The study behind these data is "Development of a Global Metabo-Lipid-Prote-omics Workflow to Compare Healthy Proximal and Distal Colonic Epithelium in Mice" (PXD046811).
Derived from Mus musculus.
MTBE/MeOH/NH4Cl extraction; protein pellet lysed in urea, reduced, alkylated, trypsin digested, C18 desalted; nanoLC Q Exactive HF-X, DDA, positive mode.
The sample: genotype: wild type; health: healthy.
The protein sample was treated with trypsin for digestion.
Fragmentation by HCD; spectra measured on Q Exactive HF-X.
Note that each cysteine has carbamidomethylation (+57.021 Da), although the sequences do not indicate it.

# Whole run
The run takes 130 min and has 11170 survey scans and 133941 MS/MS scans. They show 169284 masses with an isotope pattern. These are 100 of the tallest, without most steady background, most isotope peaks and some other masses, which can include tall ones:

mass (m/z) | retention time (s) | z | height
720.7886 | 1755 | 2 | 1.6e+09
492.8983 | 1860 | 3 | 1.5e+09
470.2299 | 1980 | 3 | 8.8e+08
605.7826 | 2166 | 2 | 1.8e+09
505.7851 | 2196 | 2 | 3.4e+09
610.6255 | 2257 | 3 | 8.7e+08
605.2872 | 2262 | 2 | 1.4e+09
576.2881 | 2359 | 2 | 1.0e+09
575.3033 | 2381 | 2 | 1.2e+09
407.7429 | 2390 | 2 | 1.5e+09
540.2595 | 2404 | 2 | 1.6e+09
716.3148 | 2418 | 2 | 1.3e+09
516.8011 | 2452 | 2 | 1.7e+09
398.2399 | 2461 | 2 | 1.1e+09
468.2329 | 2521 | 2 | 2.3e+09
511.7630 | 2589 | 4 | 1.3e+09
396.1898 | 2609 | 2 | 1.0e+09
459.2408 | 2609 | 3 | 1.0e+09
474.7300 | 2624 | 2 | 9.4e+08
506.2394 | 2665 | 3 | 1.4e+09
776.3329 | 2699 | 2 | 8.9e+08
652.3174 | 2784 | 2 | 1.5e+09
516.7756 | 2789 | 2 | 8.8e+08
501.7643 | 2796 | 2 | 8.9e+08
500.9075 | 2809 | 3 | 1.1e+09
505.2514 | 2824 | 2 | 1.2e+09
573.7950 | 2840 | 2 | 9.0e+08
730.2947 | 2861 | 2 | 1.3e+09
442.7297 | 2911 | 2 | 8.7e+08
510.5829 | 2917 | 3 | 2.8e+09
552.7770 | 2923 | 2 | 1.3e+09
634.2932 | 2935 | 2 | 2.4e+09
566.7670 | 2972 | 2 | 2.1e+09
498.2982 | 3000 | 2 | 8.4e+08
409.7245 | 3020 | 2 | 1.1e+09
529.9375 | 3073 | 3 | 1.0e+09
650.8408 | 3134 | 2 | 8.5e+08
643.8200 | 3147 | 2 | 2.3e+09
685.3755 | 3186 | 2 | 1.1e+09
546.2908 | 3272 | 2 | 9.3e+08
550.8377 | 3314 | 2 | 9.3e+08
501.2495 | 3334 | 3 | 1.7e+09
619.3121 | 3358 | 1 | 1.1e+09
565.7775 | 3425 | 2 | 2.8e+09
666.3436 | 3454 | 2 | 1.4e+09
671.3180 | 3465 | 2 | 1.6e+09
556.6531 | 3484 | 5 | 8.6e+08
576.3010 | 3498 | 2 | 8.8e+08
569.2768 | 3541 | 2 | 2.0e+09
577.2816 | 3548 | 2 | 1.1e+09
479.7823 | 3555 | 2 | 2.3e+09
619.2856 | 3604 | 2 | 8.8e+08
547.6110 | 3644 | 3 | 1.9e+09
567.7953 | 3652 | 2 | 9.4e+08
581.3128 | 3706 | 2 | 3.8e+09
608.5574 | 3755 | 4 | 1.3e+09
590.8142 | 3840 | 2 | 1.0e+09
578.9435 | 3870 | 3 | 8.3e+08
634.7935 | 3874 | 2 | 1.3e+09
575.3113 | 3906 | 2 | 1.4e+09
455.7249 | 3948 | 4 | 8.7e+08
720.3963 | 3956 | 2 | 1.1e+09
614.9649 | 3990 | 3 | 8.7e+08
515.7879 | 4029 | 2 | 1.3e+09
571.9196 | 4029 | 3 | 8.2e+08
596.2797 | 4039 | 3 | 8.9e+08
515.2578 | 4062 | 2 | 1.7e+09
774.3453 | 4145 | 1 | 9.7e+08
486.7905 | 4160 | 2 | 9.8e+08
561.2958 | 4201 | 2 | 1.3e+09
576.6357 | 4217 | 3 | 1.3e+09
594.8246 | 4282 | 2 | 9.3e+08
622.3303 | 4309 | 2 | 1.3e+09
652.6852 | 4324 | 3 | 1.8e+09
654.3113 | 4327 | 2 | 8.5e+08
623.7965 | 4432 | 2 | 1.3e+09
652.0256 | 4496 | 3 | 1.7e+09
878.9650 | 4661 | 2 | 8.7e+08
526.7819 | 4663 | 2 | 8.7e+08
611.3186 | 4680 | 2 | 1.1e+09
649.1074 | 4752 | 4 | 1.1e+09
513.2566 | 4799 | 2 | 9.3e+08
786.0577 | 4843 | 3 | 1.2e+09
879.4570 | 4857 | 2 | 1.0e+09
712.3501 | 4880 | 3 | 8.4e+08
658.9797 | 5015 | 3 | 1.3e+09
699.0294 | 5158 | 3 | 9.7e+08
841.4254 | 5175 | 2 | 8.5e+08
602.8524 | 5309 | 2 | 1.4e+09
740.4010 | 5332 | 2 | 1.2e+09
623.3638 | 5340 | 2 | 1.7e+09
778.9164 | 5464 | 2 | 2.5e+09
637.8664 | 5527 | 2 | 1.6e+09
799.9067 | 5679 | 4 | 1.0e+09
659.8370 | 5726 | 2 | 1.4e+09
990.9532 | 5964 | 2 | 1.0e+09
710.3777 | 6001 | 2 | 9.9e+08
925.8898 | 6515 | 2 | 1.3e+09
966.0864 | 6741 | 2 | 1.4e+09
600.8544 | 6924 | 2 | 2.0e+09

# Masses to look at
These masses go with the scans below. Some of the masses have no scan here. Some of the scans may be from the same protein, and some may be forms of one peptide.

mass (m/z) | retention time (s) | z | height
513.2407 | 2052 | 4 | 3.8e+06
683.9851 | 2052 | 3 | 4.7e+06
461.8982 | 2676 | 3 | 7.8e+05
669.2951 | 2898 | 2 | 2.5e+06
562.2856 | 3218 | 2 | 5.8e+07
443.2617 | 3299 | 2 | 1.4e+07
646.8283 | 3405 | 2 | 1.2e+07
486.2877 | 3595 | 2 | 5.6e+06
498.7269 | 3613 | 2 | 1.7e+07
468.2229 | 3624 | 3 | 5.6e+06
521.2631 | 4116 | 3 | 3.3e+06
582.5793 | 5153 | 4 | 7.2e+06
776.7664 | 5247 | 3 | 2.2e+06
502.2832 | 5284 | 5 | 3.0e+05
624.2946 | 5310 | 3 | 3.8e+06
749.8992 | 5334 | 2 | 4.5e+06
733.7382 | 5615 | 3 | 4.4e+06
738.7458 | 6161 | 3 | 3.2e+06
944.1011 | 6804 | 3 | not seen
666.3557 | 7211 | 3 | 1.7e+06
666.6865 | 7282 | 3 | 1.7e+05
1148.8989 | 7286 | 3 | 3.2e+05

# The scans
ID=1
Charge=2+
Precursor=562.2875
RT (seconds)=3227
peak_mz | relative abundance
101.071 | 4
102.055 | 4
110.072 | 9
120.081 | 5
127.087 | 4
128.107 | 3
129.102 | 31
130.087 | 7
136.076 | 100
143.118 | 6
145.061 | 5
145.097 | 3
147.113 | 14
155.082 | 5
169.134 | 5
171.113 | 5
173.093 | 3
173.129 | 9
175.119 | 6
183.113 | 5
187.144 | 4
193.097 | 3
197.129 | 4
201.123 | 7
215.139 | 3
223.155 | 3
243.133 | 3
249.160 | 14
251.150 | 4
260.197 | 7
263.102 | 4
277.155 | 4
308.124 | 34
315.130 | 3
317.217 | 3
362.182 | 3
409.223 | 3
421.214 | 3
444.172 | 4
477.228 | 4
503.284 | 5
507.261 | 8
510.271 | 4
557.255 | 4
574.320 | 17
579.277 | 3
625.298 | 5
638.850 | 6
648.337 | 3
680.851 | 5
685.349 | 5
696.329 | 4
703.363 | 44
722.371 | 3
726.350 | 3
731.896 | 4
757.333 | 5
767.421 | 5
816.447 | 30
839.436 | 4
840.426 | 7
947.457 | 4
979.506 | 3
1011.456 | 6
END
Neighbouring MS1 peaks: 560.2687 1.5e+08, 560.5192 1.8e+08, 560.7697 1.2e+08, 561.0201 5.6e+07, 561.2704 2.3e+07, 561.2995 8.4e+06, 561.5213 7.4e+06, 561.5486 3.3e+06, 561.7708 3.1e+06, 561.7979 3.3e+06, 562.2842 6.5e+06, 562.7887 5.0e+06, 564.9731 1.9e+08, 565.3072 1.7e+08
Top hit: SGYIEANELK
Certainty: 0.99
Also possible: none close
Explained peaks: 102.055 [Imm-E], 129.102 [y1-H2O], 130.087 [y1-NH3], 136.076 [Imm-Y], 145.061 [b2], 147.113 [y1], 215.139 [internal IE-CO], 243.133 [internal IE], 249.160 [internal YI-CO], 260.197 [y2], 277.155 [internal YI], 308.124 [b3], 315.130 [internal EAN], 444.172 [internal EANE], 503.284 [y4], 574.320 [y5], 685.349 [y6-H2O], 703.363 [y6], 816.447 [y7], 979.506 [y8]

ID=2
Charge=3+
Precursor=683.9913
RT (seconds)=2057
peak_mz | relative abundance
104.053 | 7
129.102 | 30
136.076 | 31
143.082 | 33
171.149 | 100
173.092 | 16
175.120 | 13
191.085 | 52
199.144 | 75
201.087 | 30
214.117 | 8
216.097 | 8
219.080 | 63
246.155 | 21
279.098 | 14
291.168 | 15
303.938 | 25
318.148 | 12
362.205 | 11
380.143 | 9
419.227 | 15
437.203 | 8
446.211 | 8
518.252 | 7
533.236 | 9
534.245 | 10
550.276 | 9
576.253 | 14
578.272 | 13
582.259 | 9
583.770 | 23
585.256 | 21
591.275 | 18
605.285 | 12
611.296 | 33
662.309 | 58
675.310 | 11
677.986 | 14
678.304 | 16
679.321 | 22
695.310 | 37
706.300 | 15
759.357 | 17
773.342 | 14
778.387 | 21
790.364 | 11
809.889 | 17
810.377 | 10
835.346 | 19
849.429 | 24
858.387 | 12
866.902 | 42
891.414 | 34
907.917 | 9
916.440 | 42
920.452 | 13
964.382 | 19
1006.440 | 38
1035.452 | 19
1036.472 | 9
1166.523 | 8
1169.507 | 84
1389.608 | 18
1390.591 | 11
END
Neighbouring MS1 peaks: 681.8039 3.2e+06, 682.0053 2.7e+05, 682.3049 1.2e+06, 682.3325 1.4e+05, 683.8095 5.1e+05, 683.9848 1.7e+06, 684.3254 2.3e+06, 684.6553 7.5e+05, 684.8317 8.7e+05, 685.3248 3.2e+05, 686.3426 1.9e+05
Top hit: SMVNTKPEKAEEDSEEAR
Certainty: 0.90
Also possible: none close
Explained peaks: 104.053 [Imm-M], 175.120 [y1], 191.085 [a2], 219.080 [b2], 246.155 [y2], 318.148 [b3], 533.236 [b5], 578.272 [y15^3], 582.259 [y10^2], 591.275 [y5], 611.296 [y16^3], 677.986 [precursor-H2O^3], 678.304 [precursor-NH3^3], 695.310 [y12^2], 706.300 [y6], 759.357 [y13^2], 809.889 [y14^2], 835.346 [y7], 858.387 [y15-NH3^2], 866.902 [y15^2], 907.917 [y16-NH3^2], 916.440 [y16^2], 964.382 [y8], 1389.608 [y12]
Likely co-fragmented peptide: AEMDAAVESCKR, charge 2, m/z 683.81; its peaks: 201.087 [b2], 550.276 [y4], 679.321 [y5], 778.387 [y6], 849.429 [y7], 1166.523 [y10]

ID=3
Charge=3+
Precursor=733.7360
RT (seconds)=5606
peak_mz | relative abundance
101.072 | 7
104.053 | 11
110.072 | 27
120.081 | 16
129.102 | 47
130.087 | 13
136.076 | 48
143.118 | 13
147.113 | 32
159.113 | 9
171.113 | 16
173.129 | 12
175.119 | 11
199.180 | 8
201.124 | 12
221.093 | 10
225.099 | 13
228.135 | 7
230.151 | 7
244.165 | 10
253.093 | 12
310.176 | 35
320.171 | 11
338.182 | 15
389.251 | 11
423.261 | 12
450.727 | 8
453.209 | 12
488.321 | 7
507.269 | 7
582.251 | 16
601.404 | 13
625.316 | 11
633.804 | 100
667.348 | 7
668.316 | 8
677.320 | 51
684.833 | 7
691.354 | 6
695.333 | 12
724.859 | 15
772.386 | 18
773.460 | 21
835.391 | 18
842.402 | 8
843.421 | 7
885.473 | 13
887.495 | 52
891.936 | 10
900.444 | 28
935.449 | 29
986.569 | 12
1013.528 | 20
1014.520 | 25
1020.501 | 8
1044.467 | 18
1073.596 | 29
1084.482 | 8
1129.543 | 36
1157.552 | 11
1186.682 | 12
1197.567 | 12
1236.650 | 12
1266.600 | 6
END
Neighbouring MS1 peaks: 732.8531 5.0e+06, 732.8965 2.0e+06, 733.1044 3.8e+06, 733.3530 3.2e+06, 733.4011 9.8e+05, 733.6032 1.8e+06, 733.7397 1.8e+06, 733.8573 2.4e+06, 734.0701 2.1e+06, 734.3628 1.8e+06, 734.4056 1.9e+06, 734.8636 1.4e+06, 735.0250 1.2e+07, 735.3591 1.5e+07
Top hit: VAGMAKPNMIISVNGDLVTIR
Certainty: 0.99
Also possible: none close
Explained peaks: 104.053 [Imm-M], 143.118 [a2], 171.113 [b2], 175.119 [y1], 228.135 [b3], 389.251 [y3], 450.727 [b9^2], 488.321 [y4], 507.269 [b10^2], 601.404 [y5], 773.460 [y7], 887.495 [y8], 900.444 [b9], 986.569 [y9], 1013.528 [b10], 1073.596 [y10], 1186.682 [y11]

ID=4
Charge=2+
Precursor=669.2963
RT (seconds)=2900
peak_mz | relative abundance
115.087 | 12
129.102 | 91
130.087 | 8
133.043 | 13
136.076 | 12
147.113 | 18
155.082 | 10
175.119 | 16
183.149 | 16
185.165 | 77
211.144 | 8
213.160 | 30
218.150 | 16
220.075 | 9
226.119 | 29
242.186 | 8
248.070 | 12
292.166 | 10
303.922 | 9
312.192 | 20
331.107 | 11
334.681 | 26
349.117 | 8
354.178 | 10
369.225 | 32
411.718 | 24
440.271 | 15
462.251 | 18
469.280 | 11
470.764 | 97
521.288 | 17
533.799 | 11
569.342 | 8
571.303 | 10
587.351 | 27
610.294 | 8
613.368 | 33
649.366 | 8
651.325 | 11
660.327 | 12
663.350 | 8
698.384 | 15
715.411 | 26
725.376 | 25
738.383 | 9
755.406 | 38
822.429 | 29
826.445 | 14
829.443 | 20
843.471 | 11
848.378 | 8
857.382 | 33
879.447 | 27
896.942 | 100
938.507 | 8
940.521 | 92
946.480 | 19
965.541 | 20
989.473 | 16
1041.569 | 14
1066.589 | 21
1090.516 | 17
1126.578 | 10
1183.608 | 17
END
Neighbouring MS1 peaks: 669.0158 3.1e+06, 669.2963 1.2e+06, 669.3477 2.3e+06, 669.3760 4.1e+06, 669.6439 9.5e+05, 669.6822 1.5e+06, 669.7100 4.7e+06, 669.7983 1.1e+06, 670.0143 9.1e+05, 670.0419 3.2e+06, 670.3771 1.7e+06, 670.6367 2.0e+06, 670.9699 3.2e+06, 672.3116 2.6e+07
Top hit: CSTCSEPILDR
Certainty: 0.90
Also possible: none close
Explained peaks: 133.043 [a1], 175.119 [y1], 220.075 [a2], 248.070 [b2], 331.107 [b3-H2O], 349.117 [b3], 613.368 [y5], 725.376 [y6-NH3], 829.443 [y7], 989.473 [y8], 1090.516 [y9]
Likely co-fragmented peptide: LKEQGQAPITPQQGQALAK, charge 3, m/z 669.37; its peaks: 147.113 [y1], 218.150 [y2], 242.186 [b2], 587.351 [y6], 715.411 [y7], 755.406 [b7], 843.471 [y8], 940.521 [y9], 965.541 [b9], 1041.569 [y10], 1066.589 [b10]

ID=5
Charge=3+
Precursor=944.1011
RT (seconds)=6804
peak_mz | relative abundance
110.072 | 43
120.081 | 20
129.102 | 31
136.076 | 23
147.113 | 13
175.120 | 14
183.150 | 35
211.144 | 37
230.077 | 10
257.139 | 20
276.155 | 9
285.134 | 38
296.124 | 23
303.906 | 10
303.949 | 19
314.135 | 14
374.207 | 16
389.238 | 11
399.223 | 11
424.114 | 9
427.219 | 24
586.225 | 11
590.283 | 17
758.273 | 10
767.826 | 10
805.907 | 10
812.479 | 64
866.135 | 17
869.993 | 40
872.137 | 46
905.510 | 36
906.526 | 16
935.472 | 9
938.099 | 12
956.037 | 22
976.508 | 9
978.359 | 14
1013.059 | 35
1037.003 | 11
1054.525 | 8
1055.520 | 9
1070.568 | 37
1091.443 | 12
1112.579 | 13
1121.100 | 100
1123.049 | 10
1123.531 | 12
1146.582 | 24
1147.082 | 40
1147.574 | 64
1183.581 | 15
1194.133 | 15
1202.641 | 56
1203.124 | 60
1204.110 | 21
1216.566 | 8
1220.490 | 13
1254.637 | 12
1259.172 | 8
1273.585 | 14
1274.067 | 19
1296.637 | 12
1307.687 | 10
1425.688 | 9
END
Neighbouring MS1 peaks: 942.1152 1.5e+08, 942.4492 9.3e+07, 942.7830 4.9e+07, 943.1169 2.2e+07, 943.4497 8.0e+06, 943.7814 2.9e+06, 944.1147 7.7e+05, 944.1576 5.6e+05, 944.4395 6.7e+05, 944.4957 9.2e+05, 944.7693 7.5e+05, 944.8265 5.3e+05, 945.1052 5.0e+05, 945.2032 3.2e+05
Top hit: HFDADGN(+0.98)GYIEGKELENFFQELEK
Certainty: 0.98
Also possible: none close
Explained peaks: 110.072 [Imm-H], 120.081 [Imm-F], 129.102 [y1-H2O], 136.076 [Imm-Y], 147.113 [y1], 230.077 [internal GN(+0.98)G], 257.139 [a2], 276.155 [y2], 285.134 [b2], 389.238 [y3], 586.225 [b5], 758.273 [b7], 767.826 [b14^2], 805.907 [y13^2], 938.099 [precursor-H2O^3], 978.359 [b9], 1037.003 [y17^2], 1054.525 [y8], 1055.520 [y8 M+1], 1091.443 [b10], 1220.490 [b11], 1273.585 [y22^2], 1296.637 [y10], 1425.688 [y11]

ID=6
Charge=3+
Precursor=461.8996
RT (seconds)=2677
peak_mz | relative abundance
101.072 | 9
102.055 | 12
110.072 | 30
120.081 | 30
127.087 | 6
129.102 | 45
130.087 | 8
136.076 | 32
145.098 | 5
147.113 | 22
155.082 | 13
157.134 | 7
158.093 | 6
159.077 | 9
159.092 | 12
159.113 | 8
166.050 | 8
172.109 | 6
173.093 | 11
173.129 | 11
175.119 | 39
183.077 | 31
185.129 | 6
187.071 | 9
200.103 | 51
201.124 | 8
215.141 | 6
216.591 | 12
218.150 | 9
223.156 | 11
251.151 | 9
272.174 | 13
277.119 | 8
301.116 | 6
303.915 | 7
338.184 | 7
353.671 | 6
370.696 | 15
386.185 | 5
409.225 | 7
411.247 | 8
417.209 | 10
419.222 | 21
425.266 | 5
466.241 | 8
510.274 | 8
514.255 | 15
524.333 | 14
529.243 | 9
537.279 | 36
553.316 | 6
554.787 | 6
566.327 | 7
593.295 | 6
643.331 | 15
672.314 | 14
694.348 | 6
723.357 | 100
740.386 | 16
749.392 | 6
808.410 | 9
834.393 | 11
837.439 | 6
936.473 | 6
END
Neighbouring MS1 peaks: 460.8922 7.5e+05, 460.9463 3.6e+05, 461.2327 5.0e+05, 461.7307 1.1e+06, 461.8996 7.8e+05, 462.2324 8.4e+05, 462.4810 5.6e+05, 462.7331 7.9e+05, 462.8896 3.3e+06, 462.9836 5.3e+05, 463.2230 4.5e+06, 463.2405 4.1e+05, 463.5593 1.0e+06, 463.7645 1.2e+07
Top hit: QAFEAPPPHAYR
Certainty: 0.99
Also possible: none close
Explained peaks: 101.072 [a1], 102.055 [Imm-E], 110.072 [Imm-H], 120.081 [Imm-F], 136.076 [Imm-Y], 158.093 [y1-NH3], 172.109 [a2], 175.119 [y1], 183.077 [b2-NH3], 200.103 [b2], 277.119 [internal FE], 338.184 [y2], 370.696 [y6^2], 419.222 [y7^2], 529.243 [b5-H2O], 643.331 [y5], 740.386 [y6], 837.439 [y7]

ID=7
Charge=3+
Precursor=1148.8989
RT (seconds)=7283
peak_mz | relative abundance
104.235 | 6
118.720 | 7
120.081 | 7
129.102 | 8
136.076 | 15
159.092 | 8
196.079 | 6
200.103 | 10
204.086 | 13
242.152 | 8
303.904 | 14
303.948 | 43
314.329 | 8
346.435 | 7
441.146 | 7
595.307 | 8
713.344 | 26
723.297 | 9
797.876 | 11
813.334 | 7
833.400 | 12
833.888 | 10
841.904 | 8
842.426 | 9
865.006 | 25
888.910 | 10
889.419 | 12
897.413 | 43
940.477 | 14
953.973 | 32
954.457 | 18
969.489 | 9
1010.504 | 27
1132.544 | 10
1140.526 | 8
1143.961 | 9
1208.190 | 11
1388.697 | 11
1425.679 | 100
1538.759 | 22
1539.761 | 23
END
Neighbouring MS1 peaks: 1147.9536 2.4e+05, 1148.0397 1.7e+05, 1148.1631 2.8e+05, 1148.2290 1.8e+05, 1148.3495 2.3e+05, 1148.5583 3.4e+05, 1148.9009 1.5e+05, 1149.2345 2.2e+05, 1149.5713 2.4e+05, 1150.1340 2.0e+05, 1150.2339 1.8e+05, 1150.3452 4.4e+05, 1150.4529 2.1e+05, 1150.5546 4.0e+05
Top hit: YDKNSDGKIEMAELAQILPTEENFLLCFR
Certainty: 0.90
Also possible: none close
Explained peaks: 120.081 [Imm-F], 136.076 [Imm-Y], 200.103 [internal AQ], 242.152 [internal QI], 595.307 [y4], 713.344 [y11^2], 723.297 [b6], 797.876 [b14^2], 833.400 [b15^2], 888.910 [b16-NH3^2], 889.419 [b16-NH3^2 M+1], 897.413 [b16^2], 953.973 [b17^2], 969.489 [y7], 1010.504 [b18^2], 1132.544 [b10-H2O], 1425.679 [y11], 1538.759 [y12], 1539.761 [y12 M+1]

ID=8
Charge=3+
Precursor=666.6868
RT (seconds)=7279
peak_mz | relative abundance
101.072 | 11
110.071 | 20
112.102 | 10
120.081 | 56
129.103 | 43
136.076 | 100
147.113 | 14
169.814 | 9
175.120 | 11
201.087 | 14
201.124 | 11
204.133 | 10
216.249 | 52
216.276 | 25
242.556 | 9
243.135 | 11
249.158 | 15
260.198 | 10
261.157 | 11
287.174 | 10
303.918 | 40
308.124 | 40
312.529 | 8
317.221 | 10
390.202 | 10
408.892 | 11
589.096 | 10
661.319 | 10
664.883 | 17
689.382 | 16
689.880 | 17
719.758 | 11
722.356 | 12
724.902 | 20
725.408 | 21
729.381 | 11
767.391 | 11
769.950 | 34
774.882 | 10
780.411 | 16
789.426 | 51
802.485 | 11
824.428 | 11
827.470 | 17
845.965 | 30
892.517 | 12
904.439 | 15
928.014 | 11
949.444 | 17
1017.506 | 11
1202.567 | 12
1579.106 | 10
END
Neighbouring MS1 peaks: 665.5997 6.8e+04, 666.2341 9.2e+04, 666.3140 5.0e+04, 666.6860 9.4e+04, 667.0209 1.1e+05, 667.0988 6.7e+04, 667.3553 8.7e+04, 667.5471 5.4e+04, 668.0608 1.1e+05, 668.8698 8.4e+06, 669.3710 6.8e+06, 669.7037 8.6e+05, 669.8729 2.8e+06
Against scan 1, the neutral mass is about 874.48 Da heavier. The peaks in common include scan 1's b3, y1 and y2.
Top hit: SGYIEAN(+0.98)ELKGFLSDLLK
Certainty: 0.85
Also possible: none close
Explained peaks: 120.081 [Imm-F], 129.103 [y1-H2O], 136.076 [Imm-Y], 147.113 [y1], 260.198 [y2], 308.124 [b3], 689.382 [y12^2], 689.880 [y12^2 M+1], 724.902 [y13^2], 725.408 [y13^2 M+1], 780.411 [y14-H2O^2], 789.426 [y14^2], 845.965 [y15^2], 892.517 [y8]

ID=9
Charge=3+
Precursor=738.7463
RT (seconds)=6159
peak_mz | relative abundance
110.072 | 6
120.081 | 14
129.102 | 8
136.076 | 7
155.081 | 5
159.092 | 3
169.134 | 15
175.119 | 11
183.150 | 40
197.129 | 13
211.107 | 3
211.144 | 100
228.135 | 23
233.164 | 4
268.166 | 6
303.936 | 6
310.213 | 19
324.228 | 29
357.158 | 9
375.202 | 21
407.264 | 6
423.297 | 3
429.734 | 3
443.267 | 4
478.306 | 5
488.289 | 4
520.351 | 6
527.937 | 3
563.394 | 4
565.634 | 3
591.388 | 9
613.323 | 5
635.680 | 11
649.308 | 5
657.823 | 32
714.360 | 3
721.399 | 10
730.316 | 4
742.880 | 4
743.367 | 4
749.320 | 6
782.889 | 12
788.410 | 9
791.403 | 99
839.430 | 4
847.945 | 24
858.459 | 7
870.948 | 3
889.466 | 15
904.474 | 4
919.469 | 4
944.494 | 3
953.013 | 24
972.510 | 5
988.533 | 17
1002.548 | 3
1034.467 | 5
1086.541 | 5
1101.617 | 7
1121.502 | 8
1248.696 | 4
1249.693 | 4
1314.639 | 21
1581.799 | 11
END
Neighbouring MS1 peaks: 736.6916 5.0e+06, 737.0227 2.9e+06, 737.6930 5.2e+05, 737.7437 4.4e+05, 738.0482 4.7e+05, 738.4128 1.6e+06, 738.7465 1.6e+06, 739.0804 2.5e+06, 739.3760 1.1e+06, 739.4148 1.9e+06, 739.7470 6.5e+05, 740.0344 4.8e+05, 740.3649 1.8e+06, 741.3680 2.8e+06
Top hit: IPVPILPGLPMNNHGNYIVR
Certainty: 0.99
Also possible: none close
Explained peaks: 110.072 [Imm-H], 136.076 [Imm-Y], 155.081 [internal PG], 169.134 [internal PV-CO], 175.119 [y1], 183.150 [a2], 197.129 [internal PV], 211.144 [b2], 268.166 [internal LPG], 310.213 [b3], 324.228 [internal PIL], 407.264 [b4], 423.297 [internal VPIL], 429.734 [y7^2], 478.306 [internal PILPG], 520.351 [b5], 591.388 [internal PILPGL], 635.680 [y17^3], 649.308 [y11-NH3^2], 657.823 [y11^2], 714.360 [y12^2], 721.399 [y6], 742.880 [y13^2], 782.889 [y14-NH3^2], 791.403 [y14^2], 839.430 [y15-NH3^2], 847.945 [y15^2], 858.459 [y7], 944.494 [y17-NH3^2], 953.013 [y17^2], 972.510 [y8], 1002.548 [y18^2], 1086.541 [y9], 1314.639 [y11], 1581.799 [y14]

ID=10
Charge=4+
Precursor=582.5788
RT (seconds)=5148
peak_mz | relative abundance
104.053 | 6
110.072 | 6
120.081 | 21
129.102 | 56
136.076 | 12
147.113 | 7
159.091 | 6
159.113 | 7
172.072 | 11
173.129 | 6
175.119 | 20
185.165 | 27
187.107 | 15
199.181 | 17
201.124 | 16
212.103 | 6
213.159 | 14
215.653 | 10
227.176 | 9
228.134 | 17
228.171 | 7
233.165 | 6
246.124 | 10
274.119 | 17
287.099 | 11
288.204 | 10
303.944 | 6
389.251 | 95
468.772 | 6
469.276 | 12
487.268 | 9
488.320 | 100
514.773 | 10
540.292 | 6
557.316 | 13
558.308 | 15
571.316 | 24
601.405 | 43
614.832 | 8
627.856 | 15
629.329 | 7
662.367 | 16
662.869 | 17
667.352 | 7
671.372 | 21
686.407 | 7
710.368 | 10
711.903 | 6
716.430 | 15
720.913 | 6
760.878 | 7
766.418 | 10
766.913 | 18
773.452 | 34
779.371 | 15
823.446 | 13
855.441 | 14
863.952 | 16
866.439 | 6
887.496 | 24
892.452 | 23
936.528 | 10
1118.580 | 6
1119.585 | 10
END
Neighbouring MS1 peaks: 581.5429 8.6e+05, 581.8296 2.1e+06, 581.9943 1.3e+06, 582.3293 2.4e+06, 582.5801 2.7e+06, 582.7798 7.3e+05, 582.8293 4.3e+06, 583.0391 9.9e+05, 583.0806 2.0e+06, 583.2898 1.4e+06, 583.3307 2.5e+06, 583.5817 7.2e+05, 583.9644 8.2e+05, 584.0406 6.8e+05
Compared with scan 3, this peptide measures about 128.10 Da heavier. Recurring here: scan 3's y1, y3, y4, y5, y7 and y8. Moved by the same mass, divided by the ion's charge: that scan's b9^2 to 514.773 (b10^2 here), b10^2 to 571.316 (b11^2 here).
Top hit: KVAGMAKPNMIISVNGDLVTIR
Certainty: 0.99
Also possible: none close
Explained peaks: 104.053 [Imm-M], 159.113 [internal SV-CO], 172.072 [internal NG], 173.129 [internal IS-CO], 175.119 [y1], 185.165 [internal LV-CO], 187.107 [internal SV], 199.181 [internal II-CO], 201.124 [internal IS], 212.103 [internal PN], 213.159 [internal LV], 227.176 [internal II], 228.134 [internal VAG], 228.171 [b2], 287.099 [internal NGD], 288.204 [y2], 389.251 [y3], 487.268 [b5], 488.320 [y4], 514.773 [b10^2], 540.292 [b6-H2O], 558.308 [b6], 571.316 [b11^2], 601.405 [y5], 627.856 [b12^2], 662.367 [b13-H2O^2], 662.869 [b13-H2O^2 M+1], 671.372 [b13^2], 686.407 [b7], 711.903 [b14-H2O^2], 716.430 [y6], 720.913 [b14^2], 773.452 [y7], 855.441 [b17-NH3^2], 863.952 [b17^2], 887.496 [y8]

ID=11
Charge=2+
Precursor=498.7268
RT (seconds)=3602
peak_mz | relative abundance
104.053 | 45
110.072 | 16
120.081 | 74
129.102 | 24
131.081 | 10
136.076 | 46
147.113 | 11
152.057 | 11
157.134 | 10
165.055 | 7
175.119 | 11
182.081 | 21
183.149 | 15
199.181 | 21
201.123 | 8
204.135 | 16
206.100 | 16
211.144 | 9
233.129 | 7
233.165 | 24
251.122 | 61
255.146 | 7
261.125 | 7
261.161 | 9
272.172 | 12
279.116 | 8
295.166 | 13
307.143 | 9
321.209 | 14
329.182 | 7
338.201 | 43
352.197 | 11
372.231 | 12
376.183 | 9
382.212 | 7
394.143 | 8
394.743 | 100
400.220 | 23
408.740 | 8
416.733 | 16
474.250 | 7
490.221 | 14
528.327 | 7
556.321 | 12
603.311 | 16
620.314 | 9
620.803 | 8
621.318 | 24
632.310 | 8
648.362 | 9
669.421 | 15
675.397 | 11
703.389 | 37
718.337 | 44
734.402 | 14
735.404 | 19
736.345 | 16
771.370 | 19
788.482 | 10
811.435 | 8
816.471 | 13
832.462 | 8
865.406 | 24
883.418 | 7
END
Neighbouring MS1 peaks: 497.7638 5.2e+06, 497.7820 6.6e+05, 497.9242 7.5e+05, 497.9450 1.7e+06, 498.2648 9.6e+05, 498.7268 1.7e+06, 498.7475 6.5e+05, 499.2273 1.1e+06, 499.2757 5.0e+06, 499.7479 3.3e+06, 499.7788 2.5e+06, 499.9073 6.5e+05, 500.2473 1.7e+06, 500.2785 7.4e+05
Top hit: MFDLNGDGK
Certainty: 0.99
Also possible: none close
Explained peaks: 104.053 [Imm-M], 120.081 [Imm-F], 129.102 [y1-H2O], 147.113 [y1], 204.135 [y2], 251.122 [a2], 279.116 [b2], 376.183 [y4], 394.143 [b3], 490.221 [y5], 603.311 [y6], 718.337 [y7], 865.406 [y8]

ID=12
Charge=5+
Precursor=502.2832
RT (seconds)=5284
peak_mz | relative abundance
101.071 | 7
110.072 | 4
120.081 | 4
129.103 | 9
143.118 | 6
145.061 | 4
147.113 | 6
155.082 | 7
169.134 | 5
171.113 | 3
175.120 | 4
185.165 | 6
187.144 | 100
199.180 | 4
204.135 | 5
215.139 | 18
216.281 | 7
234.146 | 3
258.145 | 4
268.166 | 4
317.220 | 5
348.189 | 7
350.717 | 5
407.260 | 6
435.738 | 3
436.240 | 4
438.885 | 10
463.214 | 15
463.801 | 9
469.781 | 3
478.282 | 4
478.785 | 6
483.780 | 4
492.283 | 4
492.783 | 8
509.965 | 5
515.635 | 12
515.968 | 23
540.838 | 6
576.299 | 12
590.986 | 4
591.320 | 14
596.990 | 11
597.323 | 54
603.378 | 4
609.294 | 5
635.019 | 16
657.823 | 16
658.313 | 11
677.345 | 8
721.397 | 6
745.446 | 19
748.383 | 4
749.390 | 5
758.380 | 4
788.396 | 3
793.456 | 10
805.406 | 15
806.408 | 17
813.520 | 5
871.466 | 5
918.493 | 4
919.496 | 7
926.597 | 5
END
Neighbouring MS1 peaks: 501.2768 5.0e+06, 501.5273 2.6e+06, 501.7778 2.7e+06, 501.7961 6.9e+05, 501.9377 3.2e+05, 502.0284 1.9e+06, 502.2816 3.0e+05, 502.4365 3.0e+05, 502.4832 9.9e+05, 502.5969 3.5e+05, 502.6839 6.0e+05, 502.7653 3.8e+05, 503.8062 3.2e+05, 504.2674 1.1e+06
Relative to scan 9, this peptide measures about 293.16 Da heavier. The peaks in common include that scan's y1, y6 and y11^2. Shifted by that mass: scan 9's b3 to 603.378 (b5 here), b5 to 813.520 (b7 here).
Top hit: HRIPVPILPGLPMNNHGNYIVR
Certainty: 0.90
Also possible: none close
Explained peaks: 110.072 [Imm-H], 175.120 [y1], 234.146 [b6^3], 350.717 [b6^2], 407.260 [b7^2], 438.885 [y11^3], 463.801 [b8^2], 540.838 [b10^2], 603.378 [b5], 609.294 [y10^2], 657.823 [y11^2], 721.397 [y6], 813.520 [b7], 926.597 [b8]
Likely co-fragmented peptide: TIEDLRDKILGATIDNSK, charge 4, m/z 501.28; its peaks: 147.113 [y1], 215.139 [b2], 348.189 [y3], 463.214 [y4], 576.299 [y5], 677.345 [y6], 748.383 [y7], 805.406 [y8], 918.493 [y9]

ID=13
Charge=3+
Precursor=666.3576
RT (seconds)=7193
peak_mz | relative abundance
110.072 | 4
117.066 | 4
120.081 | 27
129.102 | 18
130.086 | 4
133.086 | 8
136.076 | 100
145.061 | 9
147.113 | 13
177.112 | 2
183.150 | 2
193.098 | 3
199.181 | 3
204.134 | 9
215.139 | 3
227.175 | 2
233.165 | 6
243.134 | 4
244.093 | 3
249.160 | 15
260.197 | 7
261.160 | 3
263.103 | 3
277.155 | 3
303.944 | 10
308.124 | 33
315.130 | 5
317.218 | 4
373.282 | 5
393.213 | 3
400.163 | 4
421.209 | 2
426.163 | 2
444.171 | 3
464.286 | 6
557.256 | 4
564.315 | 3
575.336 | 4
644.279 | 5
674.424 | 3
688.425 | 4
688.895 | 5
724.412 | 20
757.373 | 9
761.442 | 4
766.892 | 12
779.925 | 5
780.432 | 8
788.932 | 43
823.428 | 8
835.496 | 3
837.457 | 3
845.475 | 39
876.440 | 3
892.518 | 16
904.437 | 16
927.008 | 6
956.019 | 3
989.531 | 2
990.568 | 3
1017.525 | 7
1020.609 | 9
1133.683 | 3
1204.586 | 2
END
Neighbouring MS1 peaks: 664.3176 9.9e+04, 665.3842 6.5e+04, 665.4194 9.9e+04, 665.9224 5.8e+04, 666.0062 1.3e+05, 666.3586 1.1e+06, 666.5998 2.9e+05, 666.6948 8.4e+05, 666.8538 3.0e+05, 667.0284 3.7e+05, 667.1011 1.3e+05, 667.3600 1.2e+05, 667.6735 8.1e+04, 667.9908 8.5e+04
Against scan 8, the neutral mass is about 0.99 Da lighter. Shared peaks include that scan's b3, y1, y2 and y8. Shifted by that mass, divided by the ion's charge: that scan's y12^2 to 688.895, y13^2 to 724.412, y14^2 to 788.932, y15^2 to 845.475.
Top hit: SGYIEANELKGFLSDLLK
Certainty: 0.99
Also possible: none close
Explained peaks: 117.066 [a2], 120.081 [Imm-F], 129.102 [y1-H2O], 130.086 [y1-NH3], 136.076 [Imm-Y], 145.061 [b2], 147.113 [y1], 199.181 [internal LL-CO], 215.139 [internal IE-CO], 227.175 [internal LL], 233.165 [internal FL-CO], 243.134 [internal IE], 244.093 [internal NE], 249.160 [internal YI-CO], 260.197 [y2], 261.160 [internal FL], 277.155 [internal YI], 308.124 [b3], 315.130 [internal EAN], 373.282 [y3], 393.213 [a4], 421.209 [b4], 444.171 [internal EANE], 575.336 [y5], 688.425 [y6], 688.895 [y12^2], 724.412 [y13^2], 779.925 [y14-H2O^2], 780.432 [y14-H2O^2 M+1], 788.932 [y14^2], 835.496 [y7], 845.475 [y15^2], 892.518 [y8], 927.008 [y16^2], 1020.609 [y9]
Likely co-fragmented peptide: FDHPFLFIIFEEHTQSPIFLGK, charge 4, m/z 666.35; its peaks: 204.134 [y2], 263.103 [b2], 317.218 [y3], 400.163 [b3], 464.286 [y4], 644.279 [b5], 674.424 [y6], 904.437 [b7], 990.568 [y9], 1017.525 [b8]

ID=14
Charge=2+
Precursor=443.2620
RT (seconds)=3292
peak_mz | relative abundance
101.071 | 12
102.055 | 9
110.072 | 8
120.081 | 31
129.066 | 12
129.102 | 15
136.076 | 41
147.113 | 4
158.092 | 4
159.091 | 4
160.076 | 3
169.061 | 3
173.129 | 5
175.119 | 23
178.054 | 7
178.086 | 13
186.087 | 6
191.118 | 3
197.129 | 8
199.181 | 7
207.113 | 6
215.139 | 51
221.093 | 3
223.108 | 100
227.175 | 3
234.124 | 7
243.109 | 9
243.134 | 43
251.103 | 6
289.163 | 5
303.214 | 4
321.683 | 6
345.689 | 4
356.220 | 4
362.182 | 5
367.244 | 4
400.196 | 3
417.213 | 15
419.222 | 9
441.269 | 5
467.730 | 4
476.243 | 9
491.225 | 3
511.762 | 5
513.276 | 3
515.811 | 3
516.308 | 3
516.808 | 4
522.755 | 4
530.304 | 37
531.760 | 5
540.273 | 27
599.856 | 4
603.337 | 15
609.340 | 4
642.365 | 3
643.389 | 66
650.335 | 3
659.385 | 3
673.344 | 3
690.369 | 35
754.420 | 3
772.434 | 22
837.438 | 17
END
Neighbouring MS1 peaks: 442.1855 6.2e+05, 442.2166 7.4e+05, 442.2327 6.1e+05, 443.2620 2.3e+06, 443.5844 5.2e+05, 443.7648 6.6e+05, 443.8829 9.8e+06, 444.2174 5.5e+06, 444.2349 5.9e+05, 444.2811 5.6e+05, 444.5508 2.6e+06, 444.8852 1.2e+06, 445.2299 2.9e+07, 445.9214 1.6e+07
Top hit: not identified

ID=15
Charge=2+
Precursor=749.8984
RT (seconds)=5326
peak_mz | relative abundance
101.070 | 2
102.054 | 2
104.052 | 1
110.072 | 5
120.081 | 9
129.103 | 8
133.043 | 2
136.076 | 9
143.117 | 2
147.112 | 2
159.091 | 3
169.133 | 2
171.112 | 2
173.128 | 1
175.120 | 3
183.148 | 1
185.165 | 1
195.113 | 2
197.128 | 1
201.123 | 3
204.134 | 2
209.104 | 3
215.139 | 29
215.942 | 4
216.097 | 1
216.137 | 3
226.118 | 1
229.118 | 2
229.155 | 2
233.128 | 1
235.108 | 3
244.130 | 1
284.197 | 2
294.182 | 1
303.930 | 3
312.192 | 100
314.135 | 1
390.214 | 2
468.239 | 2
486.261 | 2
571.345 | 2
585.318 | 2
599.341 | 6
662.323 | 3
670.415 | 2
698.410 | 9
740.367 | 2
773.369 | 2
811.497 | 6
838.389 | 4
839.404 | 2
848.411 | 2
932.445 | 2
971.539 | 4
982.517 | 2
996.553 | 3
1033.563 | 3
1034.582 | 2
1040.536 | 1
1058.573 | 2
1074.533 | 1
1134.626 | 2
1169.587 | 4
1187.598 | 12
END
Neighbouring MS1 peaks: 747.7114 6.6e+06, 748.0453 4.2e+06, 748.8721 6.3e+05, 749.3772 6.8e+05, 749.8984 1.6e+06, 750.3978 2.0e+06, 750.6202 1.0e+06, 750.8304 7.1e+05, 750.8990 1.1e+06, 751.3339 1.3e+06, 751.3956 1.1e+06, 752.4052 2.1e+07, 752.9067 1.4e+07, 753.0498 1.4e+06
Top hit: KDLEIVLCSEPPV
Certainty: 0.99
Also possible: none close
Explained peaks: 102.054 [Imm-E], 133.043 [Imm-C(cam)], 195.113 [internal PP], 197.128 [y2-H2O], 201.123 [internal DL-CO], 215.139 [y2], 216.137 [a2], 226.118 [b2-H2O], 229.118 [internal DL], 244.130 [b2], 294.182 [y3-H2O], 312.192 [y3], 314.135 [internal SEP], 486.261 [b4], 571.345 [a5], 599.341 [b5], 670.415 [a6], 698.410 [b6], 811.497 [b7], 971.539 [b8], 1040.536 [b9-H2O], 1058.573 [b9], 1169.587 [b10-H2O], 1187.598 [b10]

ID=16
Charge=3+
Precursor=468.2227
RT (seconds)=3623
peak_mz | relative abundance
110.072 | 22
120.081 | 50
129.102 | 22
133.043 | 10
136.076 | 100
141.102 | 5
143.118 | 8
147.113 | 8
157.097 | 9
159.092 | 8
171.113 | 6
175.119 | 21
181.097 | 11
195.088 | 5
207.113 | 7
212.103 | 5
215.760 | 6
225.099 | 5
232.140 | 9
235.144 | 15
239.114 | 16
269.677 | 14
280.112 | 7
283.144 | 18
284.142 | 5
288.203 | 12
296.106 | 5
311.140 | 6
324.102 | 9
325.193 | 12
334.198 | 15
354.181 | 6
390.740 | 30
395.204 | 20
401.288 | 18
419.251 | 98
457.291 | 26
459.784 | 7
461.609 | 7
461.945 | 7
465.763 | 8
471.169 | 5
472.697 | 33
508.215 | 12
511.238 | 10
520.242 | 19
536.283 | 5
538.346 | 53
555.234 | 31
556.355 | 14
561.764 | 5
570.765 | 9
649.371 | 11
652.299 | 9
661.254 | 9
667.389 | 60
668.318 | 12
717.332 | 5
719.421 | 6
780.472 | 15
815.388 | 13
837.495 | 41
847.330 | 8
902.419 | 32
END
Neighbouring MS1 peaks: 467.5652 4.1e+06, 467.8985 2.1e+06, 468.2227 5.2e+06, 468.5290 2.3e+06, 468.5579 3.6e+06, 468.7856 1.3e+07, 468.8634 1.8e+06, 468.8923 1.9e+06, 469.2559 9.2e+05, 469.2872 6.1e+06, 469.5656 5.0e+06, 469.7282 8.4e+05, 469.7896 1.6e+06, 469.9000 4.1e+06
Top hit: VYTHSFLCYGR
Certainty: 0.99
Also possible: none close
Explained peaks: 110.072 [Imm-H], 120.081 [Imm-F], 133.043 [Imm-C(cam)], 136.076 [Imm-Y], 175.119 [y1], 232.140 [y2], 235.144 [a2], 395.204 [y3], 511.238 [y8-H2O^2], 520.242 [y8^2], 555.234 [y4], 561.764 [y9-H2O^2], 570.765 [y9^2], 652.299 [y10^2], 668.318 [y5], 717.332 [b6-H2O], 815.388 [y6], 902.419 [y7]
Likely co-fragmented peptide: VGIEHLLR, charge 2, m/z 468.78; its peaks: 157.097 [b2], 288.203 [y2], 401.288 [y3], 536.283 [b5], 538.346 [y4], 649.371 [b6], 667.389 [y5], 780.472 [y6], 837.495 [y7]

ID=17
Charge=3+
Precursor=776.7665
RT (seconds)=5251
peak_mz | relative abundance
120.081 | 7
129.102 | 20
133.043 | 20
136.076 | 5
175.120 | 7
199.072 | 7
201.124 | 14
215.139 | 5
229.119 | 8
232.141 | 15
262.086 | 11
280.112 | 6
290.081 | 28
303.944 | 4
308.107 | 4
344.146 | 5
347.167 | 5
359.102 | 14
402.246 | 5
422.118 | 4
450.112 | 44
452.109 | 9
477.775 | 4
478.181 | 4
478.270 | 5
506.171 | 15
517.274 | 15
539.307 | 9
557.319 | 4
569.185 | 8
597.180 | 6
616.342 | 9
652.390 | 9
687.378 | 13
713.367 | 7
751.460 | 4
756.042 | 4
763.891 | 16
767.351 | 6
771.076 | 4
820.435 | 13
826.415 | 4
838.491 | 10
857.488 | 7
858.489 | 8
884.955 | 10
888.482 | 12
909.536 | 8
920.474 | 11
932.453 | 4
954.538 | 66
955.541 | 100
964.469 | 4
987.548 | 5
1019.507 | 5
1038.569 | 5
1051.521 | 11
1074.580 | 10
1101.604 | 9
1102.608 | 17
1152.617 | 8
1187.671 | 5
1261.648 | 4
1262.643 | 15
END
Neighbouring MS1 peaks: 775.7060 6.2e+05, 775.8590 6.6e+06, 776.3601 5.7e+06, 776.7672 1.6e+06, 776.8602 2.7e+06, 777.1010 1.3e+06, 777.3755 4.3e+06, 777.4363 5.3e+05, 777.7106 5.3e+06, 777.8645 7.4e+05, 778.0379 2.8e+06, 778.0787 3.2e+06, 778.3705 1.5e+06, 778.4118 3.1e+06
Top hit: KVAGMAKPNMIISVN(+0.98)GDLVTIR
Certainty: 0.50
Also possible: none close
Explained peaks: 175.120 [y1], 888.482 [y8], 987.548 [y9], 1074.580 [y10], 1187.671 [y11]

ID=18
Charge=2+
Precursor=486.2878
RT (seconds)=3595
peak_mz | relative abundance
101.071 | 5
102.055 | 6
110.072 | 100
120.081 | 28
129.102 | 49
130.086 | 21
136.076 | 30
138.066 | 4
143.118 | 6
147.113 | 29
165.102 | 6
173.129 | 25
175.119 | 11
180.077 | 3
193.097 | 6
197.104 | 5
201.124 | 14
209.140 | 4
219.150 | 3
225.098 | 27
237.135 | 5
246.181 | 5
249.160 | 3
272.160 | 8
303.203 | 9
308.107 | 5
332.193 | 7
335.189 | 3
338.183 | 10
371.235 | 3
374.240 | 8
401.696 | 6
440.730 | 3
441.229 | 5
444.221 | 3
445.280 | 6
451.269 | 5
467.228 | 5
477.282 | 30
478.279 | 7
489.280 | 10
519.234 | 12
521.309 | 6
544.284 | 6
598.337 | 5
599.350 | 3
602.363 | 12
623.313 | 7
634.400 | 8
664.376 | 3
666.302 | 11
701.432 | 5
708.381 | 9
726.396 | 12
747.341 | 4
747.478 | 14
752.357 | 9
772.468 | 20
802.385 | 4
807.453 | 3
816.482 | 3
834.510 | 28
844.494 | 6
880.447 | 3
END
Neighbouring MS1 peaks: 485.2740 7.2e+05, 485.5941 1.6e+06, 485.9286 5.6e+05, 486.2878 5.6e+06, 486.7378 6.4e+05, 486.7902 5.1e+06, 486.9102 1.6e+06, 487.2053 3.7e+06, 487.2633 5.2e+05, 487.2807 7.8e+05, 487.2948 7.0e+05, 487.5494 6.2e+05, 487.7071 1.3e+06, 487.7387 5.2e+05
Top hit: HSLVIM(+15.99)KK
Certainty: 0.90
Also possible: none close
Explained peaks: 110.072 [Imm-H], 129.102 [y1-H2O], 130.086 [y1-NH3], 147.113 [y1], 197.104 [a2], 225.098 [b2], 338.183 [b3], 374.240 [y6^2], 477.282 [precursor-H2O^2], 634.400 [y5], 747.478 [y6], 807.453 [b7-H2O], 834.510 [y7]

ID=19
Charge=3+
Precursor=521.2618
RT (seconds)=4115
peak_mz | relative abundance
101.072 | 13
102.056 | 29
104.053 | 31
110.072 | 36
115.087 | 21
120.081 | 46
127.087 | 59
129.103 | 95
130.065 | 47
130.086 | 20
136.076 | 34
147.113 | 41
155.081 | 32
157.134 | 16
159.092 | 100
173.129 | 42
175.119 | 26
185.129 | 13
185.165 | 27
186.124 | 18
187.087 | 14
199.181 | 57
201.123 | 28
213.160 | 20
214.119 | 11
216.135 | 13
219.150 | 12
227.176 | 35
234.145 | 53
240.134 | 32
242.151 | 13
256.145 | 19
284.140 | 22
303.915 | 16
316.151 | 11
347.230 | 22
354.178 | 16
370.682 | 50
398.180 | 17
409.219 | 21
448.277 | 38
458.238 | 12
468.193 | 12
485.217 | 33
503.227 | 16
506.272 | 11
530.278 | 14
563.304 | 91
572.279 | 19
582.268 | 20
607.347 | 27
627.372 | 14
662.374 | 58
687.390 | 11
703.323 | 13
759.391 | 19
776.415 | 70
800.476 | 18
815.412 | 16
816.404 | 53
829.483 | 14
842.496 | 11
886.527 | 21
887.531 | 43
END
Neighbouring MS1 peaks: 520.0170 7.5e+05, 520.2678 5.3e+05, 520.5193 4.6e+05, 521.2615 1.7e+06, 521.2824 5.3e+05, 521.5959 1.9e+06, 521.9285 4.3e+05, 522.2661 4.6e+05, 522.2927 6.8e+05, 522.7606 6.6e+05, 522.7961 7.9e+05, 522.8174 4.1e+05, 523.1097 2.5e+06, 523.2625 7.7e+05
Top hit: EKNMPWNVDTLSK
Certainty: 0.99
Also possible: none close
Explained peaks: 102.056 [a1], 104.053 [Imm-M], 129.103 [y1-H2O], 130.086 [y1-NH3], 147.113 [y1], 159.092 [Imm-W], 216.135 [y2-H2O], 234.145 [y2], 240.134 [b2-H2O], 316.151 [internal VDT], 347.230 [y3], 354.178 [b3-H2O], 398.180 [internal PWN], 448.277 [y4], 485.217 [b4-H2O], 503.227 [b4], 530.278 [y9^2], 563.304 [y5], 582.268 [b5-H2O], 662.374 [y6], 759.391 [y7-NH3], 776.415 [y7]

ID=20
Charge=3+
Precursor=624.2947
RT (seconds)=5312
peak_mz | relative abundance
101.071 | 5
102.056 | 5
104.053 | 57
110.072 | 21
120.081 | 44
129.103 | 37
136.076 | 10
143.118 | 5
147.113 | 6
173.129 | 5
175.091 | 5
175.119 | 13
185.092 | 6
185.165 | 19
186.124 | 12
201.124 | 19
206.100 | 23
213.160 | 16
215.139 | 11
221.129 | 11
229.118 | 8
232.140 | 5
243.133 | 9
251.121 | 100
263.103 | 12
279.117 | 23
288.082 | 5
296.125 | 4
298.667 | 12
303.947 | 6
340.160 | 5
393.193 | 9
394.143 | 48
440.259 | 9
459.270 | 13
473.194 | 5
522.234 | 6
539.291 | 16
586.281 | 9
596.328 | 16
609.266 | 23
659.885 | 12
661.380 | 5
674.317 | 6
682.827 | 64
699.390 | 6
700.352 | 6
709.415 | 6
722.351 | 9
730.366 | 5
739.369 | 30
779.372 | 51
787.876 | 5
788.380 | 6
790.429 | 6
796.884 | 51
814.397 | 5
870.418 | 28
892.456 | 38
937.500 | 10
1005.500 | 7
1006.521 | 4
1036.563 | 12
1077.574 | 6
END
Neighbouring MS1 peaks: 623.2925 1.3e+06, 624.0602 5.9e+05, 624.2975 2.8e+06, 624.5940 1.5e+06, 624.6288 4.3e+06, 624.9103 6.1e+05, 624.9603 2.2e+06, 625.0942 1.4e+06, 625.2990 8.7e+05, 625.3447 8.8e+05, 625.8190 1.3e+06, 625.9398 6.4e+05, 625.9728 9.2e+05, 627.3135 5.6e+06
Top hit: MFDLN(+0.98)GDGKLGLSEMSR
Certainty: 0.95
Also possible: none close
Explained peaks: 102.056 [Imm-E], 104.053 [Imm-M], 120.081 [Imm-F], 173.129 [internal LS-CO], 175.119 [y1], 186.124 [internal GK], 201.124 [internal LS], 229.118 [internal DL], 251.121 [a2], 263.103 [internal FD], 279.117 [b2], 288.082 [internal N(+0.98)GD], 393.193 [y3], 394.143 [b3], 522.234 [y4], 539.291 [y10^2], 609.266 [y5], 674.317 [y13-NH3^2], 682.827 [y13^2], 722.351 [y6], 730.366 [y14-H2O^2], 739.369 [y14^2], 779.372 [y7], 787.876 [y15-H2O^2], 788.380 [y15-H2O^2 M+1], 796.884 [y15^2], 870.418 [y16^2], 892.456 [y8], 1077.574 [y10]

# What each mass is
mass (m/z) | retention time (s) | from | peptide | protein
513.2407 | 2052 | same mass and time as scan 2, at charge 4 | SMVNTKPEKAEEDSEEAR | Cdc37
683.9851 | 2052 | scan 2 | SMVNTKPEKAEEDSEEAR | Cdc37
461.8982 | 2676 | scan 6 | QAFEAPPPHAYR | Trip6
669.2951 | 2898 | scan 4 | CSTCSEPILDR | Trip6
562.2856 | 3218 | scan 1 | SGYIEANELK | Calb2
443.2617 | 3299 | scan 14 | unknown | -
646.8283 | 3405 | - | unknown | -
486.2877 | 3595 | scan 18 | HSLVIM(+15.99)KK | Kdm5d
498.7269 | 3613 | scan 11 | MFDLNGDGK | Calb2
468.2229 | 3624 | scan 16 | VYTHSFLCYGR | Entpd2
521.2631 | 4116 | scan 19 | EKNMPWNVDTLSK | Cdc37
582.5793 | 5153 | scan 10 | KVAGMAKPNMIISVNGDLVTIR | Fabp4
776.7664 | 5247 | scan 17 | KVAGMAKPNMIISVN(+0.98)GDLVTIR (only a guess) | Fabp4, if the peptide is right
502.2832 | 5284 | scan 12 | HRIPVPILPGLPMNNHGNYIVR | Etfdh
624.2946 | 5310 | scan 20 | MFDLN(+0.98)GDGKLGLSEMSR | Calb2
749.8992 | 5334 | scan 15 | KDLEIVLCSEPPV | Calb2
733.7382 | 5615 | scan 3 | VAGMAKPNMIISVNGDLVTIR | Fabp4
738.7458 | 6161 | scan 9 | IPVPILPGLPMNNHGNYIVR | Etfdh
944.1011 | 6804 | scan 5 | HFDADGN(+0.98)GYIEGKELENFFQELEK | Calb2
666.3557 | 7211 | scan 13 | SGYIEANELKGFLSDLLK | Calb2
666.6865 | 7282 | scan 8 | SGYIEAN(+0.98)ELKGFLSDLLK | Calb2
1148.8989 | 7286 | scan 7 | YDKNSDGKIEMAELAQILPTEENFLLCFR | Calb2

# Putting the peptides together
- Scans 1, 5, 7, 8, 11, 13, 15 and 20: 7 peptides of Calretinin (Calb2, Q08331). These scans cover residues 27-50, 75-103, 124-141, 162-178 and 259-271 of its 271 residues.
- Scans 2 and 19: 2 peptides of Hsp90 co-chaperone Cdc37 (Cdc37, Q61081). These scans cover residues 110-122 and 128-145 of its 379 residues.
- Scans 3 and 10: 2 peptides of Fatty acid-binding protein, adipocyte (Fabp4, P04117). These scans cover residues 32-53 of its 132 residues. Scan 17 may belong here too.
- Scans 4 and 6: 2 peptides of Thyroid receptor-interacting protein 6 (Trip6, Q9Z1Y4). These scans cover residues 121-132 and 343-353 of its 480 residues.
- Scans 9 and 12: 2 peptides of Electron transfer flavoprotein-ubiquinone oxidoreductase, mitochondrial (Etfdh, Q921G7). These scans cover residues 153-174 of its 616 residues.